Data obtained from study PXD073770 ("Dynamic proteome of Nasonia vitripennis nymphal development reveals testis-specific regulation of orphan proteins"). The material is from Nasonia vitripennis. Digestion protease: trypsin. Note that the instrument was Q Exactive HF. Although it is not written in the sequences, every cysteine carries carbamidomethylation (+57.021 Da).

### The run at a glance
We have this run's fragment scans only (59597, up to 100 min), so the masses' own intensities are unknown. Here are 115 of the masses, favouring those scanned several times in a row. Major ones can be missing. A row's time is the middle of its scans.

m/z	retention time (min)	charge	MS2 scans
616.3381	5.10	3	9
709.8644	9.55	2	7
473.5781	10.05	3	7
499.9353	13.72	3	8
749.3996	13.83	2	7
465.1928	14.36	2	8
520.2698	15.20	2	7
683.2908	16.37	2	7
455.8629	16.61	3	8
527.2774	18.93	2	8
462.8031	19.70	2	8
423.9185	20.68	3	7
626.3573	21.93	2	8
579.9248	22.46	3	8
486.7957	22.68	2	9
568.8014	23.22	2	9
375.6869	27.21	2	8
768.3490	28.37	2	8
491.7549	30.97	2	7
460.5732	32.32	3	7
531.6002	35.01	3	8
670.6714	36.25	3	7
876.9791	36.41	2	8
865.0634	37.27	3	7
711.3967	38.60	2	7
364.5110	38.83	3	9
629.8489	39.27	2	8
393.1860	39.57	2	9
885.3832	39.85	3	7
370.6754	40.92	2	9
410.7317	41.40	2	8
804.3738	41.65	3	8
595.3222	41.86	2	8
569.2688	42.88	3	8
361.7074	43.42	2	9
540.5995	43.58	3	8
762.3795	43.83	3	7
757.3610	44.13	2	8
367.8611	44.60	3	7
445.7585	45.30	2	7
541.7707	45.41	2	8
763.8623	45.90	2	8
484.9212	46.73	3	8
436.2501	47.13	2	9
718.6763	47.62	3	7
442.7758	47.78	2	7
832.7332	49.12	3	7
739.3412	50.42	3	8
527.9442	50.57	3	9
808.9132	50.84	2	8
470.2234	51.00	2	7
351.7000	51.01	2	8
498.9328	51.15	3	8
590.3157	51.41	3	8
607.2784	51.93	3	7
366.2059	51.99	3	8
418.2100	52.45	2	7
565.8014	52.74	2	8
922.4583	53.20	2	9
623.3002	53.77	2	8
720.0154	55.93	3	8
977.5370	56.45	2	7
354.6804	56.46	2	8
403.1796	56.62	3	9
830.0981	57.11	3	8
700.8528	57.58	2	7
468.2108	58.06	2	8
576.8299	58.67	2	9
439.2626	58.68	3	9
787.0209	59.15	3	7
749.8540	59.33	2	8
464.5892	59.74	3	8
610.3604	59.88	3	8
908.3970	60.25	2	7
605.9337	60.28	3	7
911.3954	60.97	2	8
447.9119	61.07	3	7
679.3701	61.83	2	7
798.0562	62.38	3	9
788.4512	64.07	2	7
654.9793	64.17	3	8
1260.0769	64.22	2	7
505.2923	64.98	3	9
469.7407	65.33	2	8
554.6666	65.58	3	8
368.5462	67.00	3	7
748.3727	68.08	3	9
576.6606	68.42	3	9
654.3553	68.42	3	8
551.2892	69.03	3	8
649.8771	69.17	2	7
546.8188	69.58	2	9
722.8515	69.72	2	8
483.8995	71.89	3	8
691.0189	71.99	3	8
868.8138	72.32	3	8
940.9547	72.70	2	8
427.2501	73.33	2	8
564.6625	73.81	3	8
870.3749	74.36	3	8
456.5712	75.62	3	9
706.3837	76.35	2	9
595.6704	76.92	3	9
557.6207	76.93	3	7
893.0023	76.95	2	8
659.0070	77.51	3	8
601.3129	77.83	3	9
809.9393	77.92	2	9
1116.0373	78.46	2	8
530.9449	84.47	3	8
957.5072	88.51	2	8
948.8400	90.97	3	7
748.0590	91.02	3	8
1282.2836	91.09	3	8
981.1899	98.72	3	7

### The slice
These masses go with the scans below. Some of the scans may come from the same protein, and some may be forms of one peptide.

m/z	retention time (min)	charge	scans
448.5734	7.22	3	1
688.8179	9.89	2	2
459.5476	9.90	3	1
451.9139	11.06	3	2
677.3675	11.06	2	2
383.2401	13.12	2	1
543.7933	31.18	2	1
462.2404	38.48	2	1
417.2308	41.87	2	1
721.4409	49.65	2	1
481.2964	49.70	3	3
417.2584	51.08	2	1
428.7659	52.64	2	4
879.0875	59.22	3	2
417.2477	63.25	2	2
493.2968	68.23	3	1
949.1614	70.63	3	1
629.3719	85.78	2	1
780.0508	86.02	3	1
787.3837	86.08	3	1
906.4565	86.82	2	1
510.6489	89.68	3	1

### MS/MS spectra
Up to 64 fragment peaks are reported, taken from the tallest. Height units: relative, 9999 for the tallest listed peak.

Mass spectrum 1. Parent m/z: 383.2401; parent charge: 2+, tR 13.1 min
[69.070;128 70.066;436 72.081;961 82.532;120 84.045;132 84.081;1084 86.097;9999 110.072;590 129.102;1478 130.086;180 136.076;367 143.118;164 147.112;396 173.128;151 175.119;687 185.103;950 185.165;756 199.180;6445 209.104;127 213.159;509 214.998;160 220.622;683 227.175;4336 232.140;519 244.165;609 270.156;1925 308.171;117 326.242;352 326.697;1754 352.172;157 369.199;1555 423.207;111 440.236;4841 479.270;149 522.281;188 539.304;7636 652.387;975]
Best hit: ILVAHGR, probability 99%
Protein: T-complex protein 1 subunit beta (A0A7M7LNN9)
Peaks accounted for: 72.081 immonium V, 86.097 immonium L/I, 110.072 immonium H, 175.119 y(1), 185.165 internal-LV-CO, 199.180 a(2), 209.104 internal-AH, 213.159 internal-LV, 220.622 y(4)++, 227.175 b(2), 232.140 y(2), 270.156 y(5)++, 308.171 internal-VAH, 326.242 b(3), 326.697 y(6)++, 352.172 y(3)-NH3, 369.199 y(3), 423.207 y(4)-NH3, 440.236 y(4), 522.281 y(5)-NH3, 539.304 y(5), 652.387 y(6)

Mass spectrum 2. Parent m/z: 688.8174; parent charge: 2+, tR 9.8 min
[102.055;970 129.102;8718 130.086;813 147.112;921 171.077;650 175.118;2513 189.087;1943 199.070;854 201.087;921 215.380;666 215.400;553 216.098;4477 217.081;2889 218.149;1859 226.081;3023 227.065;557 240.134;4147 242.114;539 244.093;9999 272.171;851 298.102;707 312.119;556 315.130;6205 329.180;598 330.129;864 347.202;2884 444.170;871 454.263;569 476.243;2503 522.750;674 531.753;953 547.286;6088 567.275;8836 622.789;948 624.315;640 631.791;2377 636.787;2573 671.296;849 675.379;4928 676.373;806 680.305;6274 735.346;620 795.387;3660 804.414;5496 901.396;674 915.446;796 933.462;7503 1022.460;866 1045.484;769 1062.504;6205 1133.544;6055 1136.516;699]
Best hit: NEAEEEKAETAR, probability 99%
Protein: T-complex protein 1 subunit beta (A0A7M7LNN9)
Peaks accounted for: 102.055 immonium E, 175.118 y(1), 201.087 internal-EA, 216.098 a(2), 226.081 b(2)-H2O, 227.065 b(2)-NH3, 244.093 b(2), 298.102 b(3)-NH3, 312.119 internal-EAE-H2O, 315.130 b(3), 329.180 internal-EKA, 330.129 internal-EAE, 347.202 y(3), 444.170 b(4), 476.243 y(4), 522.750 y(9)-H2O++, 531.753 y(9)++, 547.286 y(5), 567.275 y(10)++, 622.789 y(11)-H2O++, 631.791 y(11)++, 675.379 y(6), 680.305 precursor-NH3++, 804.414 y(7), 901.396 b(8), 915.446 y(8)-H2O, 933.462 y(8), 1045.484 y(9)-NH3, 1062.504 y(9), 1133.544 y(10)

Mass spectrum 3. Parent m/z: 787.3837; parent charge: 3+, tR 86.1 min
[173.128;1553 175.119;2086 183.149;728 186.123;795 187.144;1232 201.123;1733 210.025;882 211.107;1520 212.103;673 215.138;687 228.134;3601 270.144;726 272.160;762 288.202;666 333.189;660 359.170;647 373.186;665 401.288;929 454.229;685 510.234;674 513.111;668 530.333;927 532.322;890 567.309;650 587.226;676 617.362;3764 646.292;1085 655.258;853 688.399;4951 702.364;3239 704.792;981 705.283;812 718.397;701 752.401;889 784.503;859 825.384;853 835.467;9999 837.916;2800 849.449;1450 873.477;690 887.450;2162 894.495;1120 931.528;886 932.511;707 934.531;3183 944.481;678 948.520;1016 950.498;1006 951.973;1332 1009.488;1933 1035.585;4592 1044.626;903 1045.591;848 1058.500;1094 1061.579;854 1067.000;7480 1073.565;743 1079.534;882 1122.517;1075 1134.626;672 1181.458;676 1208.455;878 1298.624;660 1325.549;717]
Best hit: VQDDEVGDGTTSVTVFASELLR + a sodium ion in place of a proton (+21.982 Da) (site open), probability 90%
Protein: T-complex protein 1 subunit beta (A0A7M7LNN9)
Peaks accounted for: 173.128 internal-VT-CO, 175.119 y(1), 201.123 internal-VT, 211.107 b(2)-NH3, 228.134 b(2), 288.202 y(2), 401.288 y(3), 530.333 y(4), 587.226 b(5), 617.362 y(5), 688.399 y(6), 835.467 y(7), 837.916 y(16)++, 887.450 y(17)++, 934.531 y(8), 951.973 y(18)++, 1009.488 y(19)++, 1035.585 y(9), 1067.000 y(20)++, 1122.517 y(21)-NH3++, 1325.549 b(13)

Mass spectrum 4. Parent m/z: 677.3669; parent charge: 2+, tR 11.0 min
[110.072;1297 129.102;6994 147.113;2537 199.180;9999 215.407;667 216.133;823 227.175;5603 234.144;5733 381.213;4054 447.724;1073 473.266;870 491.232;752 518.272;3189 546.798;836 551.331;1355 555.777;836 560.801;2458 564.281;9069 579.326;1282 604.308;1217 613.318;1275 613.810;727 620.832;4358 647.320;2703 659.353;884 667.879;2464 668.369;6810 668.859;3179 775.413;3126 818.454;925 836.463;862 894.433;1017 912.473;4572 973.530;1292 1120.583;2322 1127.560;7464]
Best hit: ILSQHKEHFSK, probability 99%
Protein: T-complex protein 1 subunit beta (A0A7M7LNN9)
Peaks accounted for: 110.072 immonium H, 129.102 y(1)-H2O, 147.113 y(1), 199.180 a(2), 216.133 y(2)-H2O, 227.175 b(2), 234.144 y(2), 381.213 y(3), 447.724 y(7)-H2O++, 518.272 y(4), 551.331 a(5), 555.777 y(9)-NH3++, 560.801 b(9)++, 564.281 y(9)++, 579.326 b(5), 604.308 b(10)++, 620.832 y(10)++, 647.320 y(5), 668.369 precursor-H2O++, 668.859 precursor-NH3++, 775.413 y(6), 818.454 b(7)-H2O, 836.463 b(7), 912.473 y(7), 973.530 b(8), 1120.583 b(9), 1127.560 y(9)

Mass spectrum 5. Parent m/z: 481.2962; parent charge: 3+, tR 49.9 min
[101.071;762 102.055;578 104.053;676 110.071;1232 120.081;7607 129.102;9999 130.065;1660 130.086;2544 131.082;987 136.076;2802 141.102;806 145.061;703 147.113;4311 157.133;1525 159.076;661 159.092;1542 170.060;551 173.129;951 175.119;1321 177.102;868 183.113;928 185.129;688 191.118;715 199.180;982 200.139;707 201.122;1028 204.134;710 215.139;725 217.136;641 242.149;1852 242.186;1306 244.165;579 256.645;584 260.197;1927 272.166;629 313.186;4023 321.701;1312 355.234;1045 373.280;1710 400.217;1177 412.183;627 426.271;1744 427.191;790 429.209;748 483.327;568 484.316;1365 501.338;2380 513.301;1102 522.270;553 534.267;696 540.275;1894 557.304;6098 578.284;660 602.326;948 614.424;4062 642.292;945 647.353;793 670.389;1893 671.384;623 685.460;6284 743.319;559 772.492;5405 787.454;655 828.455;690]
Best hit: LKGSGNLSAIQIIK, probability 99%
Protein: T-complex protein 1 subunit beta (A0A7M7LNN9)
Peaks accounted for: 101.071 immonium Q, 129.102 y(1)-H2O, 130.086 y(1)-NH3, 141.102 b(3)-H2O++, 147.113 y(1), 242.186 b(2), 260.197 y(2), 313.186 internal-AIQ, 355.234 internal-IQI, 373.280 y(3), 400.217 internal-SAIQ, 426.271 internal-AIQI, 483.327 y(4)-H2O, 484.316 y(4)-NH3, 501.338 y(4), 540.275 b(6)-NH3, 557.304 b(6), 614.424 y(5), 670.389 b(7), 685.460 y(6), 772.492 y(7), 828.455 b(9)

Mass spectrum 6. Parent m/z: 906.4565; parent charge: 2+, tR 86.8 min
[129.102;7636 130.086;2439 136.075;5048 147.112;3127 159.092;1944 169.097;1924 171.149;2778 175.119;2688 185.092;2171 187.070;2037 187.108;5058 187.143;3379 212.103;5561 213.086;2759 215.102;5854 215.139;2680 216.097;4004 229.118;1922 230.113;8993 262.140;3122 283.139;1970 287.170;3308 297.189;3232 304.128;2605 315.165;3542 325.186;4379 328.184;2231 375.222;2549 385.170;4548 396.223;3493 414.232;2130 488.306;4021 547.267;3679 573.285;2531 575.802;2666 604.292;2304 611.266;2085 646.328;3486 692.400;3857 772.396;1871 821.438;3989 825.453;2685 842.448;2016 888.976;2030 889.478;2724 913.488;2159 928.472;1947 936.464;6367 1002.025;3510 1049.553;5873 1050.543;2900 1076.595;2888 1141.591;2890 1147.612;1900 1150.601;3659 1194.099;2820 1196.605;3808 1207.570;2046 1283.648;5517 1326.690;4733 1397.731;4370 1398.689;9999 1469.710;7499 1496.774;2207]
Best hit: GATLADSFLDEGFLLDK, probability 99%
Protein: T-complex protein 1 subunit beta (A0A7M7LNN9)
Peaks accounted for: 129.102 y(1)-H2O, 130.086 y(1)-NH3, 147.112 y(1), 212.103 b(3)-H2O, 230.113 b(3), 262.140 y(2), 325.186 b(4)-H2O, 375.222 y(3), 396.223 b(5)-H2O, 414.232 b(5), 488.306 y(4), 692.400 y(6), 821.438 y(7), 936.464 y(8), 1049.553 y(9), 1196.605 y(10), 1283.648 y(11), 1398.689 y(12), 1469.710 y(13)

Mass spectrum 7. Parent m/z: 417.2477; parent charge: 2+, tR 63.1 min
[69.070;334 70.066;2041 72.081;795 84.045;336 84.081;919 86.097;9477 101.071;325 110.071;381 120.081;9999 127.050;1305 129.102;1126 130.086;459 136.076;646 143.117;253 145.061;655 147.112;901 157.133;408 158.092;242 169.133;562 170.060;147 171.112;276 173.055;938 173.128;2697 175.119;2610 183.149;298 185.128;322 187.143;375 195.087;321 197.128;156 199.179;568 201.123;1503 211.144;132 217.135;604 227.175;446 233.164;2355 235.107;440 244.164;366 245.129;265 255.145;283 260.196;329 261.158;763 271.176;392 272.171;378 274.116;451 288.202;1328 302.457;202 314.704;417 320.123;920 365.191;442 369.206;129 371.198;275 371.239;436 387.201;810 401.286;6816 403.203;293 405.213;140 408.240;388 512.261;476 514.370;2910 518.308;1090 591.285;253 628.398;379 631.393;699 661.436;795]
Best hit: GDFILIR, probability 99%
Protein: Translation initiation factor eIF2B subunit epsilon (100124261, A0A7M7GI76)
Peaks accounted for: 86.097 immonium L/I, 120.081 immonium F, 145.061 a(2), 158.092 y(1)-NH3, 173.055 b(2), 175.119 y(1), 199.179 internal-IL-CO, 227.175 internal-IL, 233.164 internal-FI-CO, 261.158 internal-FI, 271.176 y(2)-NH3, 288.202 y(2), 320.123 b(3), 401.286 y(3), 408.240 precursor-H2O++, 514.370 y(4), 661.436 y(5)

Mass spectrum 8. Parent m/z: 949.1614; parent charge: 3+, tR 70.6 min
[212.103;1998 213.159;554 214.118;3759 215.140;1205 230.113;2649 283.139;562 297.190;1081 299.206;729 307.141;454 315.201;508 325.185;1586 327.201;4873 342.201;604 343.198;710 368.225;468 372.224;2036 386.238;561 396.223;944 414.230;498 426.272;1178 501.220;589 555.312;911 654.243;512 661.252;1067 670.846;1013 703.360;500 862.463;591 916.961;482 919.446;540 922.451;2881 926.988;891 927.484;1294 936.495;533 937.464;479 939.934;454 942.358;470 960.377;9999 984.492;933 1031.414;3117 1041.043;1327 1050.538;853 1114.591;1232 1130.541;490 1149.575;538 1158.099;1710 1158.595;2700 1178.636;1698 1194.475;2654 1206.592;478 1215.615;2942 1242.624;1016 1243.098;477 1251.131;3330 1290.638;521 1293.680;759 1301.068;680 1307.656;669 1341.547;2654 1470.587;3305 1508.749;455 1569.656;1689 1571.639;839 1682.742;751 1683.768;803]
Best hit: GATLADSFLDEGFLLDKKPGMHQPQK at M+2, probability 99%
Protein: T-complex protein 1 subunit beta (A0A7M7LNN9)
Peaks accounted for: 212.103 b(3)-H2O, 230.113 b(3), 315.201 a(4), 325.185 b(4)-H2O, 342.201 internal-LLD, 343.198 b(4), 372.224 y(3), 386.238 a(5), 396.223 b(5)-H2O, 414.230 b(5), 862.463 y(15)++, 922.451 y(8), 926.988 y(16)++, 927.484 y(16)++ iso1, 984.492 y(17)++, 1041.043 y(18)++, 1050.538 y(9), 1114.591 y(19)++, 1149.575 y(20)-NH3++, 1158.099 y(20)++, 1158.595 y(20)++ iso1, 1178.636 y(10), 1206.592 y(21)-H2O++, 1215.615 y(21)++, 1242.624 y(22)-NH3++, 1251.131 y(22)++, 1293.680 y(11), 1307.656 y(23)++

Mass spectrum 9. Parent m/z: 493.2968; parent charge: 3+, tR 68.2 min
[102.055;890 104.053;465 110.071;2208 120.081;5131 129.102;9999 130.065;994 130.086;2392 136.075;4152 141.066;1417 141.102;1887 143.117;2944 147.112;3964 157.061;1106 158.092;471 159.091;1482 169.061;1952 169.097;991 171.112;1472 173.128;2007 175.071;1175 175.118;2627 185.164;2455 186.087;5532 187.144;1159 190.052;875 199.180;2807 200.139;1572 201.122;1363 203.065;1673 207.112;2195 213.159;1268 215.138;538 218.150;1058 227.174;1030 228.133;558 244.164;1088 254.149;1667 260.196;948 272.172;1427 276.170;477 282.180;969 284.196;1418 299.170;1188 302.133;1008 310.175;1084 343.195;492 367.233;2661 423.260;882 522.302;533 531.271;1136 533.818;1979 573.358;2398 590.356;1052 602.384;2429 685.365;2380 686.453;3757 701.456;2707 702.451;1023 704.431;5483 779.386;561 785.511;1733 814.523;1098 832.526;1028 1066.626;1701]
Best hit: ANLISFKPAILYK, probability 99%
Protein: C-myc promoter-binding protein (A0A7M7QRB2)
Peaks accounted for: 120.081 immonium F, 129.102 y(1)-H2O, 130.086 y(1)-NH3, 136.075 immonium Y, 147.112 y(1), 158.092 a(2), 169.061 b(2)-NH3, 186.087 b(2), 282.180 internal-PAI, 299.170 b(3), 310.175 y(2), 423.260 y(3), 533.818 y(9)++, 590.356 y(10)++, 704.431 y(6), 832.526 y(7), 1066.626 y(9)

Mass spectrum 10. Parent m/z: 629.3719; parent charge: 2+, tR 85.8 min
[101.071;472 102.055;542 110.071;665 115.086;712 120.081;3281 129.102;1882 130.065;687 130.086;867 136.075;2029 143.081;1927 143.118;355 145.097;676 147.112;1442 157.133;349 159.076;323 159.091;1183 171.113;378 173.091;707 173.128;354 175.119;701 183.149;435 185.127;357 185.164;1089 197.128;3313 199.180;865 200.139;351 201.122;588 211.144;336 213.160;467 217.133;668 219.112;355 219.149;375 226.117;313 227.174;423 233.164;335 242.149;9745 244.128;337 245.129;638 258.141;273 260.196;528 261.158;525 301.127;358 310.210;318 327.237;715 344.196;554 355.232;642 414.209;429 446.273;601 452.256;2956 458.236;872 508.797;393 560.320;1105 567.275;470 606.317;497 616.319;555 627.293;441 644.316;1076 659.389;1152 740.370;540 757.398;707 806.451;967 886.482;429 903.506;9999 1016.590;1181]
Best hit: AAVLPFVNWLK, probability 99%
Protein: Translation initiation factor eIF2B subunit epsilon (100124261, A0A7M7GI76)
Peaks accounted for: 115.086 a(2), 120.081 immonium F, 129.102 y(1)-H2O, 130.086 y(1)-NH3, 143.081 b(2), 143.118 internal-AV-CO, 147.112 y(1), 159.091 immonium W, 171.113 internal-AV, 183.149 internal-LP-CO, 185.164 internal-VL-CO, 211.144 internal-LP, 213.160 internal-VL, 217.133 internal-PF-CO, 242.149 b(3), 245.129 internal-PF, 260.196 y(2), 301.127 internal-NW, 310.210 internal-VLP, 327.237 a(4), 344.196 internal-PFV, 355.232 b(4), 414.209 internal-NWL, 446.273 y(3), 452.256 y(7)++, 458.236 internal-PFVN, 508.797 y(8)++, 560.320 y(4), 644.316 internal-PFVNW, 659.389 y(5), 757.398 internal-PFVNWL, 806.451 y(6), 886.482 y(7)-NH3, 903.506 y(7), 1016.590 y(8)

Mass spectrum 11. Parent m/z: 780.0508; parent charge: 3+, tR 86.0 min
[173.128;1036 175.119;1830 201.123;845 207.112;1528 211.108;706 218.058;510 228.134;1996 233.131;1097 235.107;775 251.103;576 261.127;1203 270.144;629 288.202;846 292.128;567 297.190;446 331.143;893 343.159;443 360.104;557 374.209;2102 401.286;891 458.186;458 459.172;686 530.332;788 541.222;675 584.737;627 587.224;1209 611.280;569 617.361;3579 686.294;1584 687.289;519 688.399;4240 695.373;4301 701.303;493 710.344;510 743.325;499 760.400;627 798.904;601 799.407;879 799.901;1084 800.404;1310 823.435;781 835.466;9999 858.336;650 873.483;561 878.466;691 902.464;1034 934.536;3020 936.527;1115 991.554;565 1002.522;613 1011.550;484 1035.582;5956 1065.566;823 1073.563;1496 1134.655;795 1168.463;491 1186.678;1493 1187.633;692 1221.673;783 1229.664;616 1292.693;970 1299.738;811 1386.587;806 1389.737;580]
Against scan 3, this peptide measures about 22.00 Da lighter. The peaks in common include scan 3's y(2), y(3), y(4), y(5), y(6), y(7), y(8) and y(9).
Best hit: VQDDEVGDGTTSVTVFASELLR, probability 99%
Protein: T-complex protein 1 subunit beta (A0A7M7LNN9)
Peaks accounted for: 173.128 internal-VT-CO, 175.119 y(1), 201.123 internal-VT, 211.108 b(2)-NH3, 228.134 b(2), 288.202 y(2), 343.159 b(3), 360.104 internal-DDE, 401.286 y(3), 458.186 b(4), 459.172 internal-DDEV, 530.332 y(4), 587.224 b(5), 617.361 y(5), 686.294 b(6), 688.399 y(6), 743.325 b(7), 835.466 y(7), 858.336 b(8), 934.536 y(8), 1035.582 y(9), 1134.655 y(10), 1221.673 y(11), 1386.587 b(14)-H2O

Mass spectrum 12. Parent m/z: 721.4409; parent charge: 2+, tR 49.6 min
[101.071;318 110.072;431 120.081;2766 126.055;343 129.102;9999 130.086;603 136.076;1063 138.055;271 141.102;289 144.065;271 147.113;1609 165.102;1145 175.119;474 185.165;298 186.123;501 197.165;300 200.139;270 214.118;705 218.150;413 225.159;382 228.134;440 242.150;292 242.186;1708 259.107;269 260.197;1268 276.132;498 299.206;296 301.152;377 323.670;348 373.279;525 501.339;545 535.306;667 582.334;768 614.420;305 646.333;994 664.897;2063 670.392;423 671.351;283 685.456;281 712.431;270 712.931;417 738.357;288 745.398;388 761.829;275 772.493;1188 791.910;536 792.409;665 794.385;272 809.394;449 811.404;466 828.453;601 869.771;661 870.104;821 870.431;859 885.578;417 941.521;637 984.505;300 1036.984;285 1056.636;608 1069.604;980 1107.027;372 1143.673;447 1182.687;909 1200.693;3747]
Same neutral mass as scan 5, at another charge and at about the same time. Recurring here: scan 5's b(9), y(1), y(2), y(3), y(4), y(5), y(6) and y(7).
Best hit: LKGSGNLSAIQIIK, probability 99%
Protein: T-complex protein 1 subunit beta (A0A7M7LNN9)
Peaks accounted for: 101.071 immonium Q, 129.102 y(1)-H2O, 130.086 y(1)-NH3, 147.113 y(1), 225.159 b(2)-NH3, 242.186 b(2), 260.197 y(2), 299.206 b(3), 373.279 y(3), 501.339 y(4), 535.306 b(11)++, 614.420 y(5), 664.897 y(13)++, 670.392 b(7), 685.456 y(6), 712.431 precursor-H2O++, 712.931 precursor-NH3++, 772.493 y(7), 828.453 b(9), 885.578 y(8), 1056.636 y(10), 1069.604 b(11), 1143.673 y(11), 1182.687 b(12), 1200.693 y(12)

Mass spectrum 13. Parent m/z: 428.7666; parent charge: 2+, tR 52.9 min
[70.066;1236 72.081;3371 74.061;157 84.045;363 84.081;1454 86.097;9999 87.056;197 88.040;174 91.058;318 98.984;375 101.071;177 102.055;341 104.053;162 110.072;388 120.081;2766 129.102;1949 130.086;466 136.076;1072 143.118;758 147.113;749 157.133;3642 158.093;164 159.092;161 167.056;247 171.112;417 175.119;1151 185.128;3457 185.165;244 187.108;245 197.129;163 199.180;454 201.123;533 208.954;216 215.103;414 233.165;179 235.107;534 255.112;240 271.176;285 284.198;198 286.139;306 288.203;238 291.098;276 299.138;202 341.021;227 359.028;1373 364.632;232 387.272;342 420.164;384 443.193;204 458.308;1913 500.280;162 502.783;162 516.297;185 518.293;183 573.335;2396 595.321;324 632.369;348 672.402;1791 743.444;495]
Best hit: LAVDAVLR, probability 99%
Protein: T-complex protein 1 subunit beta (A0A7M7LNN9)
Peaks accounted for: 72.081 immonium V, 86.097 immonium L/I, 88.040 immonium D, 143.118 internal-AV-CO, 157.133 a(2), 158.093 y(1)-NH3, 171.112 internal-AV, 175.119 y(1), 185.128 b(2), 187.108 internal-VD-CO, 215.103 internal-VD, 271.176 y(2)-NH3, 284.198 b(3), 286.139 internal-AVD, 288.203 y(2), 387.272 y(3), 458.308 y(4), 573.335 y(5), 672.402 y(6), 743.444 y(7)

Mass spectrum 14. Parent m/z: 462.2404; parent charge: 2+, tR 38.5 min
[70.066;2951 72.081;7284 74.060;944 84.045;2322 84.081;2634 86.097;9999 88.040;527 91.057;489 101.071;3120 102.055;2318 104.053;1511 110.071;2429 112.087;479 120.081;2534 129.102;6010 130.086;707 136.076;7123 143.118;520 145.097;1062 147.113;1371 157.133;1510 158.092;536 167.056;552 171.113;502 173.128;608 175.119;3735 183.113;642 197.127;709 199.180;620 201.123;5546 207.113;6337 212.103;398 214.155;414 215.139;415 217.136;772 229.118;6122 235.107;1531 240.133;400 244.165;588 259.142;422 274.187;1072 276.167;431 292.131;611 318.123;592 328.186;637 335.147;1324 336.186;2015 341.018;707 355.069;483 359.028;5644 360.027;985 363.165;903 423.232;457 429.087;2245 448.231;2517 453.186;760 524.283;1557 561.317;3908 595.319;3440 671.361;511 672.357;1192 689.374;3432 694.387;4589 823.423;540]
Best hit: AYQILCR, probability 99%
Protein: Translation initiation factor eIF2B subunit epsilon (100124261, A0A7M7GI76)
Peaks accounted for: 84.045 immonium Q-NH3, 86.097 immonium L/I, 101.071 immonium Q, 112.087 immonium R-NH3, 136.076 immonium Y, 158.092 y(1)-NH3, 175.119 y(1), 207.113 a(2), 235.107 b(2), 318.123 y(2)-NH3, 335.147 y(2), 363.165 b(3), 448.231 y(3), 561.317 y(4), 689.374 y(5)

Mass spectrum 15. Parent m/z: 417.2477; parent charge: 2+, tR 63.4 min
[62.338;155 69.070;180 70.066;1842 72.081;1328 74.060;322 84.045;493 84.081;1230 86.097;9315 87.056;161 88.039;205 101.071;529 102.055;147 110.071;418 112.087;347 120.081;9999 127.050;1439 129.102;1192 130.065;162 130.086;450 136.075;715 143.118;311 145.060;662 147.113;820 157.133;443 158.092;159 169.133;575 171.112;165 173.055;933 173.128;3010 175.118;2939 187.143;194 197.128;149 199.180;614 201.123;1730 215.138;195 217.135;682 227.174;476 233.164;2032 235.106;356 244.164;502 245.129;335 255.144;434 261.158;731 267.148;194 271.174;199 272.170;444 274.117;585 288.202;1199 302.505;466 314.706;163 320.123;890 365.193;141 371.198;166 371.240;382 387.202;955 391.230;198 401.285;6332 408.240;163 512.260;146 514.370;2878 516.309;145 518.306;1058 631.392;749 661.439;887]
Same precursor as scan 7 and at about the same time. Recurring here: scan 7's b(2), b(3), y(1), y(2), y(3), y(4) and y(5).
Best hit: GDFILIR, probability 99%
Protein: Translation initiation factor eIF2B subunit epsilon (100124261, A0A7M7GI76)
Peaks accounted for: 86.097 immonium L/I, 88.039 immonium D, 112.087 immonium R-NH3, 120.081 immonium F, 145.060 a(2), 158.092 y(1)-NH3, 173.055 b(2), 175.118 y(1), 199.180 internal-IL-CO, 227.174 internal-IL, 233.164 internal-FI-CO, 261.158 internal-FI, 271.174 y(2)-NH3, 288.202 y(2), 320.123 b(3), 401.285 y(3), 408.240 precursor-H2O++, 514.370 y(4), 661.439 y(5)

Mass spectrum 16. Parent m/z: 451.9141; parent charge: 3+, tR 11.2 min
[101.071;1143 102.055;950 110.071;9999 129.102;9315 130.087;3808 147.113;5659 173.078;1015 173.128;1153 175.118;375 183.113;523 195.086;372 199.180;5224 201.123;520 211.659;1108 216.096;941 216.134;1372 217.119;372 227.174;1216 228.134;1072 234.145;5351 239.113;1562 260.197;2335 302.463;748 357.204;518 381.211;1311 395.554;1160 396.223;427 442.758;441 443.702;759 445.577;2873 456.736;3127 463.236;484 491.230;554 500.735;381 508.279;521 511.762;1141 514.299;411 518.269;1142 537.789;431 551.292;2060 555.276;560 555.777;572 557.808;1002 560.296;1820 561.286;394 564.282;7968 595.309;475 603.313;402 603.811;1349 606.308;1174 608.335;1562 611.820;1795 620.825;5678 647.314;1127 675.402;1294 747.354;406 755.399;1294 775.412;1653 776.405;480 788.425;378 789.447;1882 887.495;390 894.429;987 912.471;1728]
Same neutral mass as scan 4, in a different charge state and at about the same time. Recurring here: scan 4's y(2), y(3), y(4), y(5), y(6), y(7), y(9)++ and y(10)++.
Best hit: ILSQHKEHFSK, probability 99%
Protein: T-complex protein 1 subunit beta (A0A7M7LNN9)
Peaks accounted for: 101.071 immonium Q, 102.055 immonium E, 110.071 immonium H, 129.102 y(1)-H2O, 130.087 y(1)-NH3, 147.113 y(1), 173.128 internal-LS-CO, 183.113 internal-LS-H2O, 199.180 a(2), 201.123 internal-LS, 216.096 internal-SQ, 216.134 y(2)-H2O, 217.119 y(2)-NH3, 227.174 b(2), 234.145 y(2), 381.211 y(3), 456.736 y(7)++, 511.762 y(8)-H2O++, 518.269 y(4), 555.276 y(9)-H2O++, 555.777 y(9)-NH3++, 564.282 y(9)++, 595.309 b(10)-H2O++, 611.820 y(10)-H2O++, 620.825 y(10)++, 647.314 y(5), 775.412 y(6), 912.471 y(7)

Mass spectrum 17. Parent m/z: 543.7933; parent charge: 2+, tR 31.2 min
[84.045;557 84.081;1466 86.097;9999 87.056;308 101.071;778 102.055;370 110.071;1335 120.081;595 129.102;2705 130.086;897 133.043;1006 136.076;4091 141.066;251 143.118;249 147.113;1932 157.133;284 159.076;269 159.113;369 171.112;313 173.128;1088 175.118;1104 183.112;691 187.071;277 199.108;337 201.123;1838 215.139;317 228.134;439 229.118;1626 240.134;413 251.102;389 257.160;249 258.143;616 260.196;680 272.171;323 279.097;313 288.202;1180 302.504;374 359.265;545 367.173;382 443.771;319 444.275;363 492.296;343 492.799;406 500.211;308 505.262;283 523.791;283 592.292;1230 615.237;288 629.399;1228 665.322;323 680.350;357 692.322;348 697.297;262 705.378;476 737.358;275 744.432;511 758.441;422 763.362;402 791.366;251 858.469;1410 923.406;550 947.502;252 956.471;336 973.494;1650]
Best hit: IDNDGNVVIK, probability 99%
Protein: Translation initiation factor eIF2B subunit epsilon (100124261, A0A7M7GI76)
Peaks accounted for: 84.081 immonium K-NH3, 86.097 immonium L/I, 87.056 immonium N, 129.102 y(1)-H2O, 130.086 y(1)-NH3, 147.113 y(1), 201.123 a(2), 229.118 b(2), 260.196 y(2), 359.265 y(3), 629.399 y(6), 744.432 y(7), 858.469 y(8), 956.471 y(9)-NH3, 973.494 y(9)
Probable co-eluting peptide: YGKDIDACLSTEQK/3 at m/z 543.26, with 505.262 y(4), 592.292 y(5), 692.322 b(6), 705.378 y(6), 763.362 b(7)

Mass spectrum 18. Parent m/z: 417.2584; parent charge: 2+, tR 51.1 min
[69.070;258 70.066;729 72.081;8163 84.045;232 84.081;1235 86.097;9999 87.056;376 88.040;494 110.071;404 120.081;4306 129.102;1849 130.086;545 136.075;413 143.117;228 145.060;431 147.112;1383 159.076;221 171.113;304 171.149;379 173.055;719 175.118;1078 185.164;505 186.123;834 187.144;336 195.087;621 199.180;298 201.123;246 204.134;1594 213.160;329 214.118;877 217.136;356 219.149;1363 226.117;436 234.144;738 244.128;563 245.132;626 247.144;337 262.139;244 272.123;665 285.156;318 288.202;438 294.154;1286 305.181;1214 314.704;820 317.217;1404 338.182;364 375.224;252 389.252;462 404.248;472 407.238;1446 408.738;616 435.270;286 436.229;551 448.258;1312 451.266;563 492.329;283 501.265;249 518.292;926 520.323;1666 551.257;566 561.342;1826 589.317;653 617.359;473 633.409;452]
Best hit: unassigned

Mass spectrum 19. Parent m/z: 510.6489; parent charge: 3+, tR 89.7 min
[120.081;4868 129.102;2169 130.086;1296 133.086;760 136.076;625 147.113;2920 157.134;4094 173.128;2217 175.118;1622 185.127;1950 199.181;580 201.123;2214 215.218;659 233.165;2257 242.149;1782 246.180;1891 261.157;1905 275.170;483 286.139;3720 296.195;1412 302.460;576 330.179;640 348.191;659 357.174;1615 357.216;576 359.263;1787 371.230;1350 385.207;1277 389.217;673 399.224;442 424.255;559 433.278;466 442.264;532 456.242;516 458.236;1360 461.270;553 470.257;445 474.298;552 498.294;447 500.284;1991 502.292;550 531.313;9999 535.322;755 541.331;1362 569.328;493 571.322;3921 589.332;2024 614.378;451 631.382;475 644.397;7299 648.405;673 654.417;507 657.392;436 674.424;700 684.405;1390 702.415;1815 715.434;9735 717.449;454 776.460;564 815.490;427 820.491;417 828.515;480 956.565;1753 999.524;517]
Best hit: LSLFIGAIAIGDLVK, probability 99%
Protein: T-complex protein 1 subunit beta (A0A7M7LNN9)
Peaks accounted for: 120.081 immonium F, 129.102 y(1)-H2O, 130.086 y(1)-NH3, 147.113 y(1), 157.134 internal-AI-CO, 173.128 a(2), 185.127 internal-AI, 201.123 b(2), 233.165 internal-LF-CO, 242.149 internal-IGA, 246.180 y(2), 261.157 internal-LF, 286.139 internal-IGD, 296.195 b(3)-H2O, 330.179 internal-SLF-H2O, 348.191 internal-SLF, 357.174 internal-AIGD, 359.263 y(3), 385.207 internal-GDLV, 389.217 internal-FIGA, 399.224 internal-IGDL, 433.278 a(4), 461.270 b(4), 474.298 y(4), 531.313 y(5), 631.382 b(6), 644.397 y(6), 674.424 a(7), 684.405 b(7)-H2O, 702.415 b(7), 715.434 y(7), 815.490 b(8), 828.515 y(8), 956.565 y(10)

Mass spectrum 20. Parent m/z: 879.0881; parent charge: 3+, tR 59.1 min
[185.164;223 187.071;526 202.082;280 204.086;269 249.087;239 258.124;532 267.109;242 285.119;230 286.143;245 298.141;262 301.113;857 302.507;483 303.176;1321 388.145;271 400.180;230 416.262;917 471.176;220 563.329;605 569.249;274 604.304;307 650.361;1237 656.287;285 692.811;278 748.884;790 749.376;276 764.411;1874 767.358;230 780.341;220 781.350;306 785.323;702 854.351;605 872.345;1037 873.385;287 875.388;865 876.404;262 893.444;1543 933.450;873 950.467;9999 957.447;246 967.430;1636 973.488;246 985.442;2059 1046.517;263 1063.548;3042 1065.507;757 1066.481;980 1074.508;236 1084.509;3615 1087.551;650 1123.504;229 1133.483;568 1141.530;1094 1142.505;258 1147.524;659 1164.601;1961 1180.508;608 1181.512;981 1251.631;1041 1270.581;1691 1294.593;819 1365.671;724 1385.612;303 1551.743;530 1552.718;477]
Best hit: GCTLHSESIVGENSTLGENSFIQR, probability 99%
Protein: Translation initiation factor eIF2B subunit epsilon (100124261, A0A7M7GI76)
Peaks accounted for: 187.071 internal-GE, 202.082 internal-NS, 301.113 internal-GEN, 303.176 y(2), 388.145 internal-GENS, 400.180 internal-VGEN, 416.262 y(3), 563.329 y(4), 569.249 b(5), 650.361 y(5), 656.287 b(6), 692.811 b(13)++, 764.411 y(6), 767.358 y(14)-H2O++, 785.323 b(7), 854.351 b(8)-H2O, 872.345 b(8), 893.444 y(7), 933.450 y(8)-NH3, 950.467 y(8), 957.447 a(9), 967.430 b(9)-H2O, 985.442 b(9), 1046.517 y(9)-NH3, 1063.548 y(9), 1066.481 b(10)-H2O, 1084.509 b(10), 1123.504 b(11)-H2O, 1141.530 b(11), 1164.601 y(10), 1251.631 y(11), 1270.581 b(12), 1365.671 y(12), 1551.743 y(14)

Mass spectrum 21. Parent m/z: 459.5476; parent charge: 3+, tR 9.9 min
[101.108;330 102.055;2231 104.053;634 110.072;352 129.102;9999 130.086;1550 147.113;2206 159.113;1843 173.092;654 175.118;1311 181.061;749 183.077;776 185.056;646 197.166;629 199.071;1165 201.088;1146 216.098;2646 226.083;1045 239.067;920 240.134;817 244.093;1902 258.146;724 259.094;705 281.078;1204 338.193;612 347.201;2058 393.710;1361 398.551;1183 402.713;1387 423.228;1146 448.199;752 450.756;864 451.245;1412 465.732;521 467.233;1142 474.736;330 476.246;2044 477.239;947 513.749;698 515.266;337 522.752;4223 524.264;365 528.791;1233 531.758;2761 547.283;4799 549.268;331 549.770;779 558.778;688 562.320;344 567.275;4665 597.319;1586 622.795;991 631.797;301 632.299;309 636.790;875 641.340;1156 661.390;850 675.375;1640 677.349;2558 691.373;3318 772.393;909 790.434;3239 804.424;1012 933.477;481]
The same neutral mass as scan 2, in a different charge state and at about the same time. The peaks in common include that scan's y(3), y(4), y(5), y(6), y(7), y(9)++, y(10)++ and y(11)++.
Best hit: NEAEEEKAETAR, probability 99%
Protein: T-complex protein 1 subunit beta (A0A7M7LNN9)
Peaks accounted for: 101.108 immonium K, 102.055 immonium E, 175.118 y(1), 216.098 a(2), 226.083 b(2)-H2O, 244.093 b(2), 338.193 y(6)++, 347.201 y(3), 393.710 y(7)-H2O++, 402.713 y(7)++, 467.233 y(8)++, 476.246 y(4), 522.752 y(9)-H2O++, 531.758 y(9)++, 547.283 y(5), 567.275 y(10)++, 622.795 y(11)-H2O++, 631.797 y(11)++, 632.299 y(11)++ iso1, 675.375 y(6), 804.424 y(7)

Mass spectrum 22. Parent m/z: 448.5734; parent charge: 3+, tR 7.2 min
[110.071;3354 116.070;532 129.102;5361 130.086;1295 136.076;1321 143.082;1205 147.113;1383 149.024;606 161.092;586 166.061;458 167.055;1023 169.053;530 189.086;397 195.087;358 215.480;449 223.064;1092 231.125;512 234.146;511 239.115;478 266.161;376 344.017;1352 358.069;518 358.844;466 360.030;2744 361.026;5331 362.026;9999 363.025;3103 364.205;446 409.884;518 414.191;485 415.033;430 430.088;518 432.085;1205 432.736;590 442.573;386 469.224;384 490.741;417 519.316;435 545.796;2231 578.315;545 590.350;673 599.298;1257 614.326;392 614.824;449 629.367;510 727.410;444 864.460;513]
Best hit: STYKHHAATLSK, probability 99%
Protein: Translation initiation factor eIF2B subunit epsilon (100124261, A0A7M7GI76)
Peaks accounted for: 110.071 immonium H, 129.102 y(1)-H2O, 130.086 y(1)-NH3, 136.076 immonium Y, 147.113 y(1), 161.092 a(2), 189.086 b(2), 234.146 y(2), 364.205 y(7)++, 432.736 y(8)++, 442.573 precursor-H2O+++, 490.741 b(9)-NH3++, 519.316 y(5), 578.315 y(10)++, 590.350 y(6), 599.298 b(11)++, 727.410 y(7), 864.460 y(8)

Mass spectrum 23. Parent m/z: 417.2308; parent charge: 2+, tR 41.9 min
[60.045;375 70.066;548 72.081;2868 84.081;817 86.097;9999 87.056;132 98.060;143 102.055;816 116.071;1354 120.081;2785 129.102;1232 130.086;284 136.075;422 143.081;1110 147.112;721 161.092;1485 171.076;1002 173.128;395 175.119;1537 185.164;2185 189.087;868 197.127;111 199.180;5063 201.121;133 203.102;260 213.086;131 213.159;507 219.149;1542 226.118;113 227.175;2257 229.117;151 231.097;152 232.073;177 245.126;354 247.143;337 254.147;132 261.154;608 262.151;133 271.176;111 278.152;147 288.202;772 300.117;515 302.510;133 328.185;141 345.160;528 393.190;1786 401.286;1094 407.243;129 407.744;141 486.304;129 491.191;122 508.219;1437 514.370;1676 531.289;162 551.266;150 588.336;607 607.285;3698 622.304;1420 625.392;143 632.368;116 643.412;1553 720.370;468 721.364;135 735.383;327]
Best hit: ILVDMSR, probability 99%
Protein: T-complex protein 1 subunit beta (A0A7M7LNN9)
Peaks accounted for: 60.045 immonium S, 72.081 immonium V, 86.097 immonium L/I, 175.119 y(1), 185.164 internal-LV-CO, 199.180 a(2), 213.159 internal-LV, 227.175 b(2), 245.126 y(2)-NH3, 262.151 y(2), 328.185 internal-LVD, 393.190 y(3), 491.191 y(4)-NH3, 508.219 y(4), 607.285 y(5), 720.370 y(6)

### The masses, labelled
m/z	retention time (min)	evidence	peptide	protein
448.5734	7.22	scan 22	STYKHHAATLSK	Translation initiation factor eIF2B subunit epsilon (A0A7M7GI76)
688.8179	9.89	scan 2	NEAEEEKAETAR	T-complex protein 1 subunit beta (A0A7M7LNN9)
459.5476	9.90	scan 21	NEAEEEKAETAR	T-complex protein 1 subunit beta (A0A7M7LNN9)
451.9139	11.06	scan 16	ILSQHKEHFSK	T-complex protein 1 subunit beta (A0A7M7LNN9)
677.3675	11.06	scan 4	ILSQHKEHFSK	T-complex protein 1 subunit beta (A0A7M7LNN9)
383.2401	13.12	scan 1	ILVAHGR	T-complex protein 1 subunit beta (A0A7M7LNN9)
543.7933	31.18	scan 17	IDNDGNVVIK	Translation initiation factor eIF2B subunit epsilon (A0A7M7GI76)
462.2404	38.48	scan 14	AYQILCR	Translation initiation factor eIF2B subunit epsilon (A0A7M7GI76)
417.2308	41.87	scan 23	ILVDMSR	T-complex protein 1 subunit beta (A0A7M7LNN9)
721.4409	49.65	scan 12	LKGSGNLSAIQIIK	T-complex protein 1 subunit beta (A0A7M7LNN9)
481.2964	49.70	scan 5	LKGSGNLSAIQIIK	T-complex protein 1 subunit beta (A0A7M7LNN9)
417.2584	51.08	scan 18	not assigned	-
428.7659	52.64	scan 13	LAVDAVLR	T-complex protein 1 subunit beta (A0A7M7LNN9)
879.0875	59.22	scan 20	GCTLHSESIVGENSTLGENSFIQR	Translation initiation factor eIF2B subunit epsilon (A0A7M7GI76)
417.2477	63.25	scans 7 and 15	GDFILIR	Translation initiation factor eIF2B subunit epsilon (A0A7M7GI76)
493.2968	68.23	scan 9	ANLISFKPAILYK	C-myc promoter-binding protein (A0A7M7QRB2)
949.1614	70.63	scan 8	GATLADSFLDEGFLLDKKPGMHQPQK at M+2	T-complex protein 1 subunit beta (A0A7M7LNN9)
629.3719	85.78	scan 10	AAVLPFVNWLK	Translation initiation factor eIF2B subunit epsilon (A0A7M7GI76)
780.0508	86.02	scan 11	VQDDEVGDGTTSVTVFASELLR	T-complex protein 1 subunit beta (A0A7M7LNN9)
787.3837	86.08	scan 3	VQDDEVGDGTTSVTVFASELLR, carrying a sodium ion in place of a proton (+21.982 Da) at an undetermined site	T-complex protein 1 subunit beta (A0A7M7LNN9)
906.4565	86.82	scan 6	GATLADSFLDEGFLLDK	T-complex protein 1 subunit beta (A0A7M7LNN9)
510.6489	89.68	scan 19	LSLFIGAIAIGDLVK	T-complex protein 1 subunit beta (A0A7M7LNN9)

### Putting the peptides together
- Scans 1, 2, 3, 4, 5, 6, 8, 11, 12, 13, 16, 19, 21 and 23: 10 peptides of T-complex protein 1 subunit beta (A0A7M7LNN9). These scans cover residues 12-38, 49-55, 82-110, 170-202 and 205-230 of its 534 residues.
- Scans 7, 10, 14, 15, 17, 20 and 22: 6 peptides of Translation initiation factor eIF2B subunit epsilon (100124261, A0A7M7GI76). These scans cover residues 122-128, 281-287, 315-350, 421-430 and 668-678 of its 688 residues.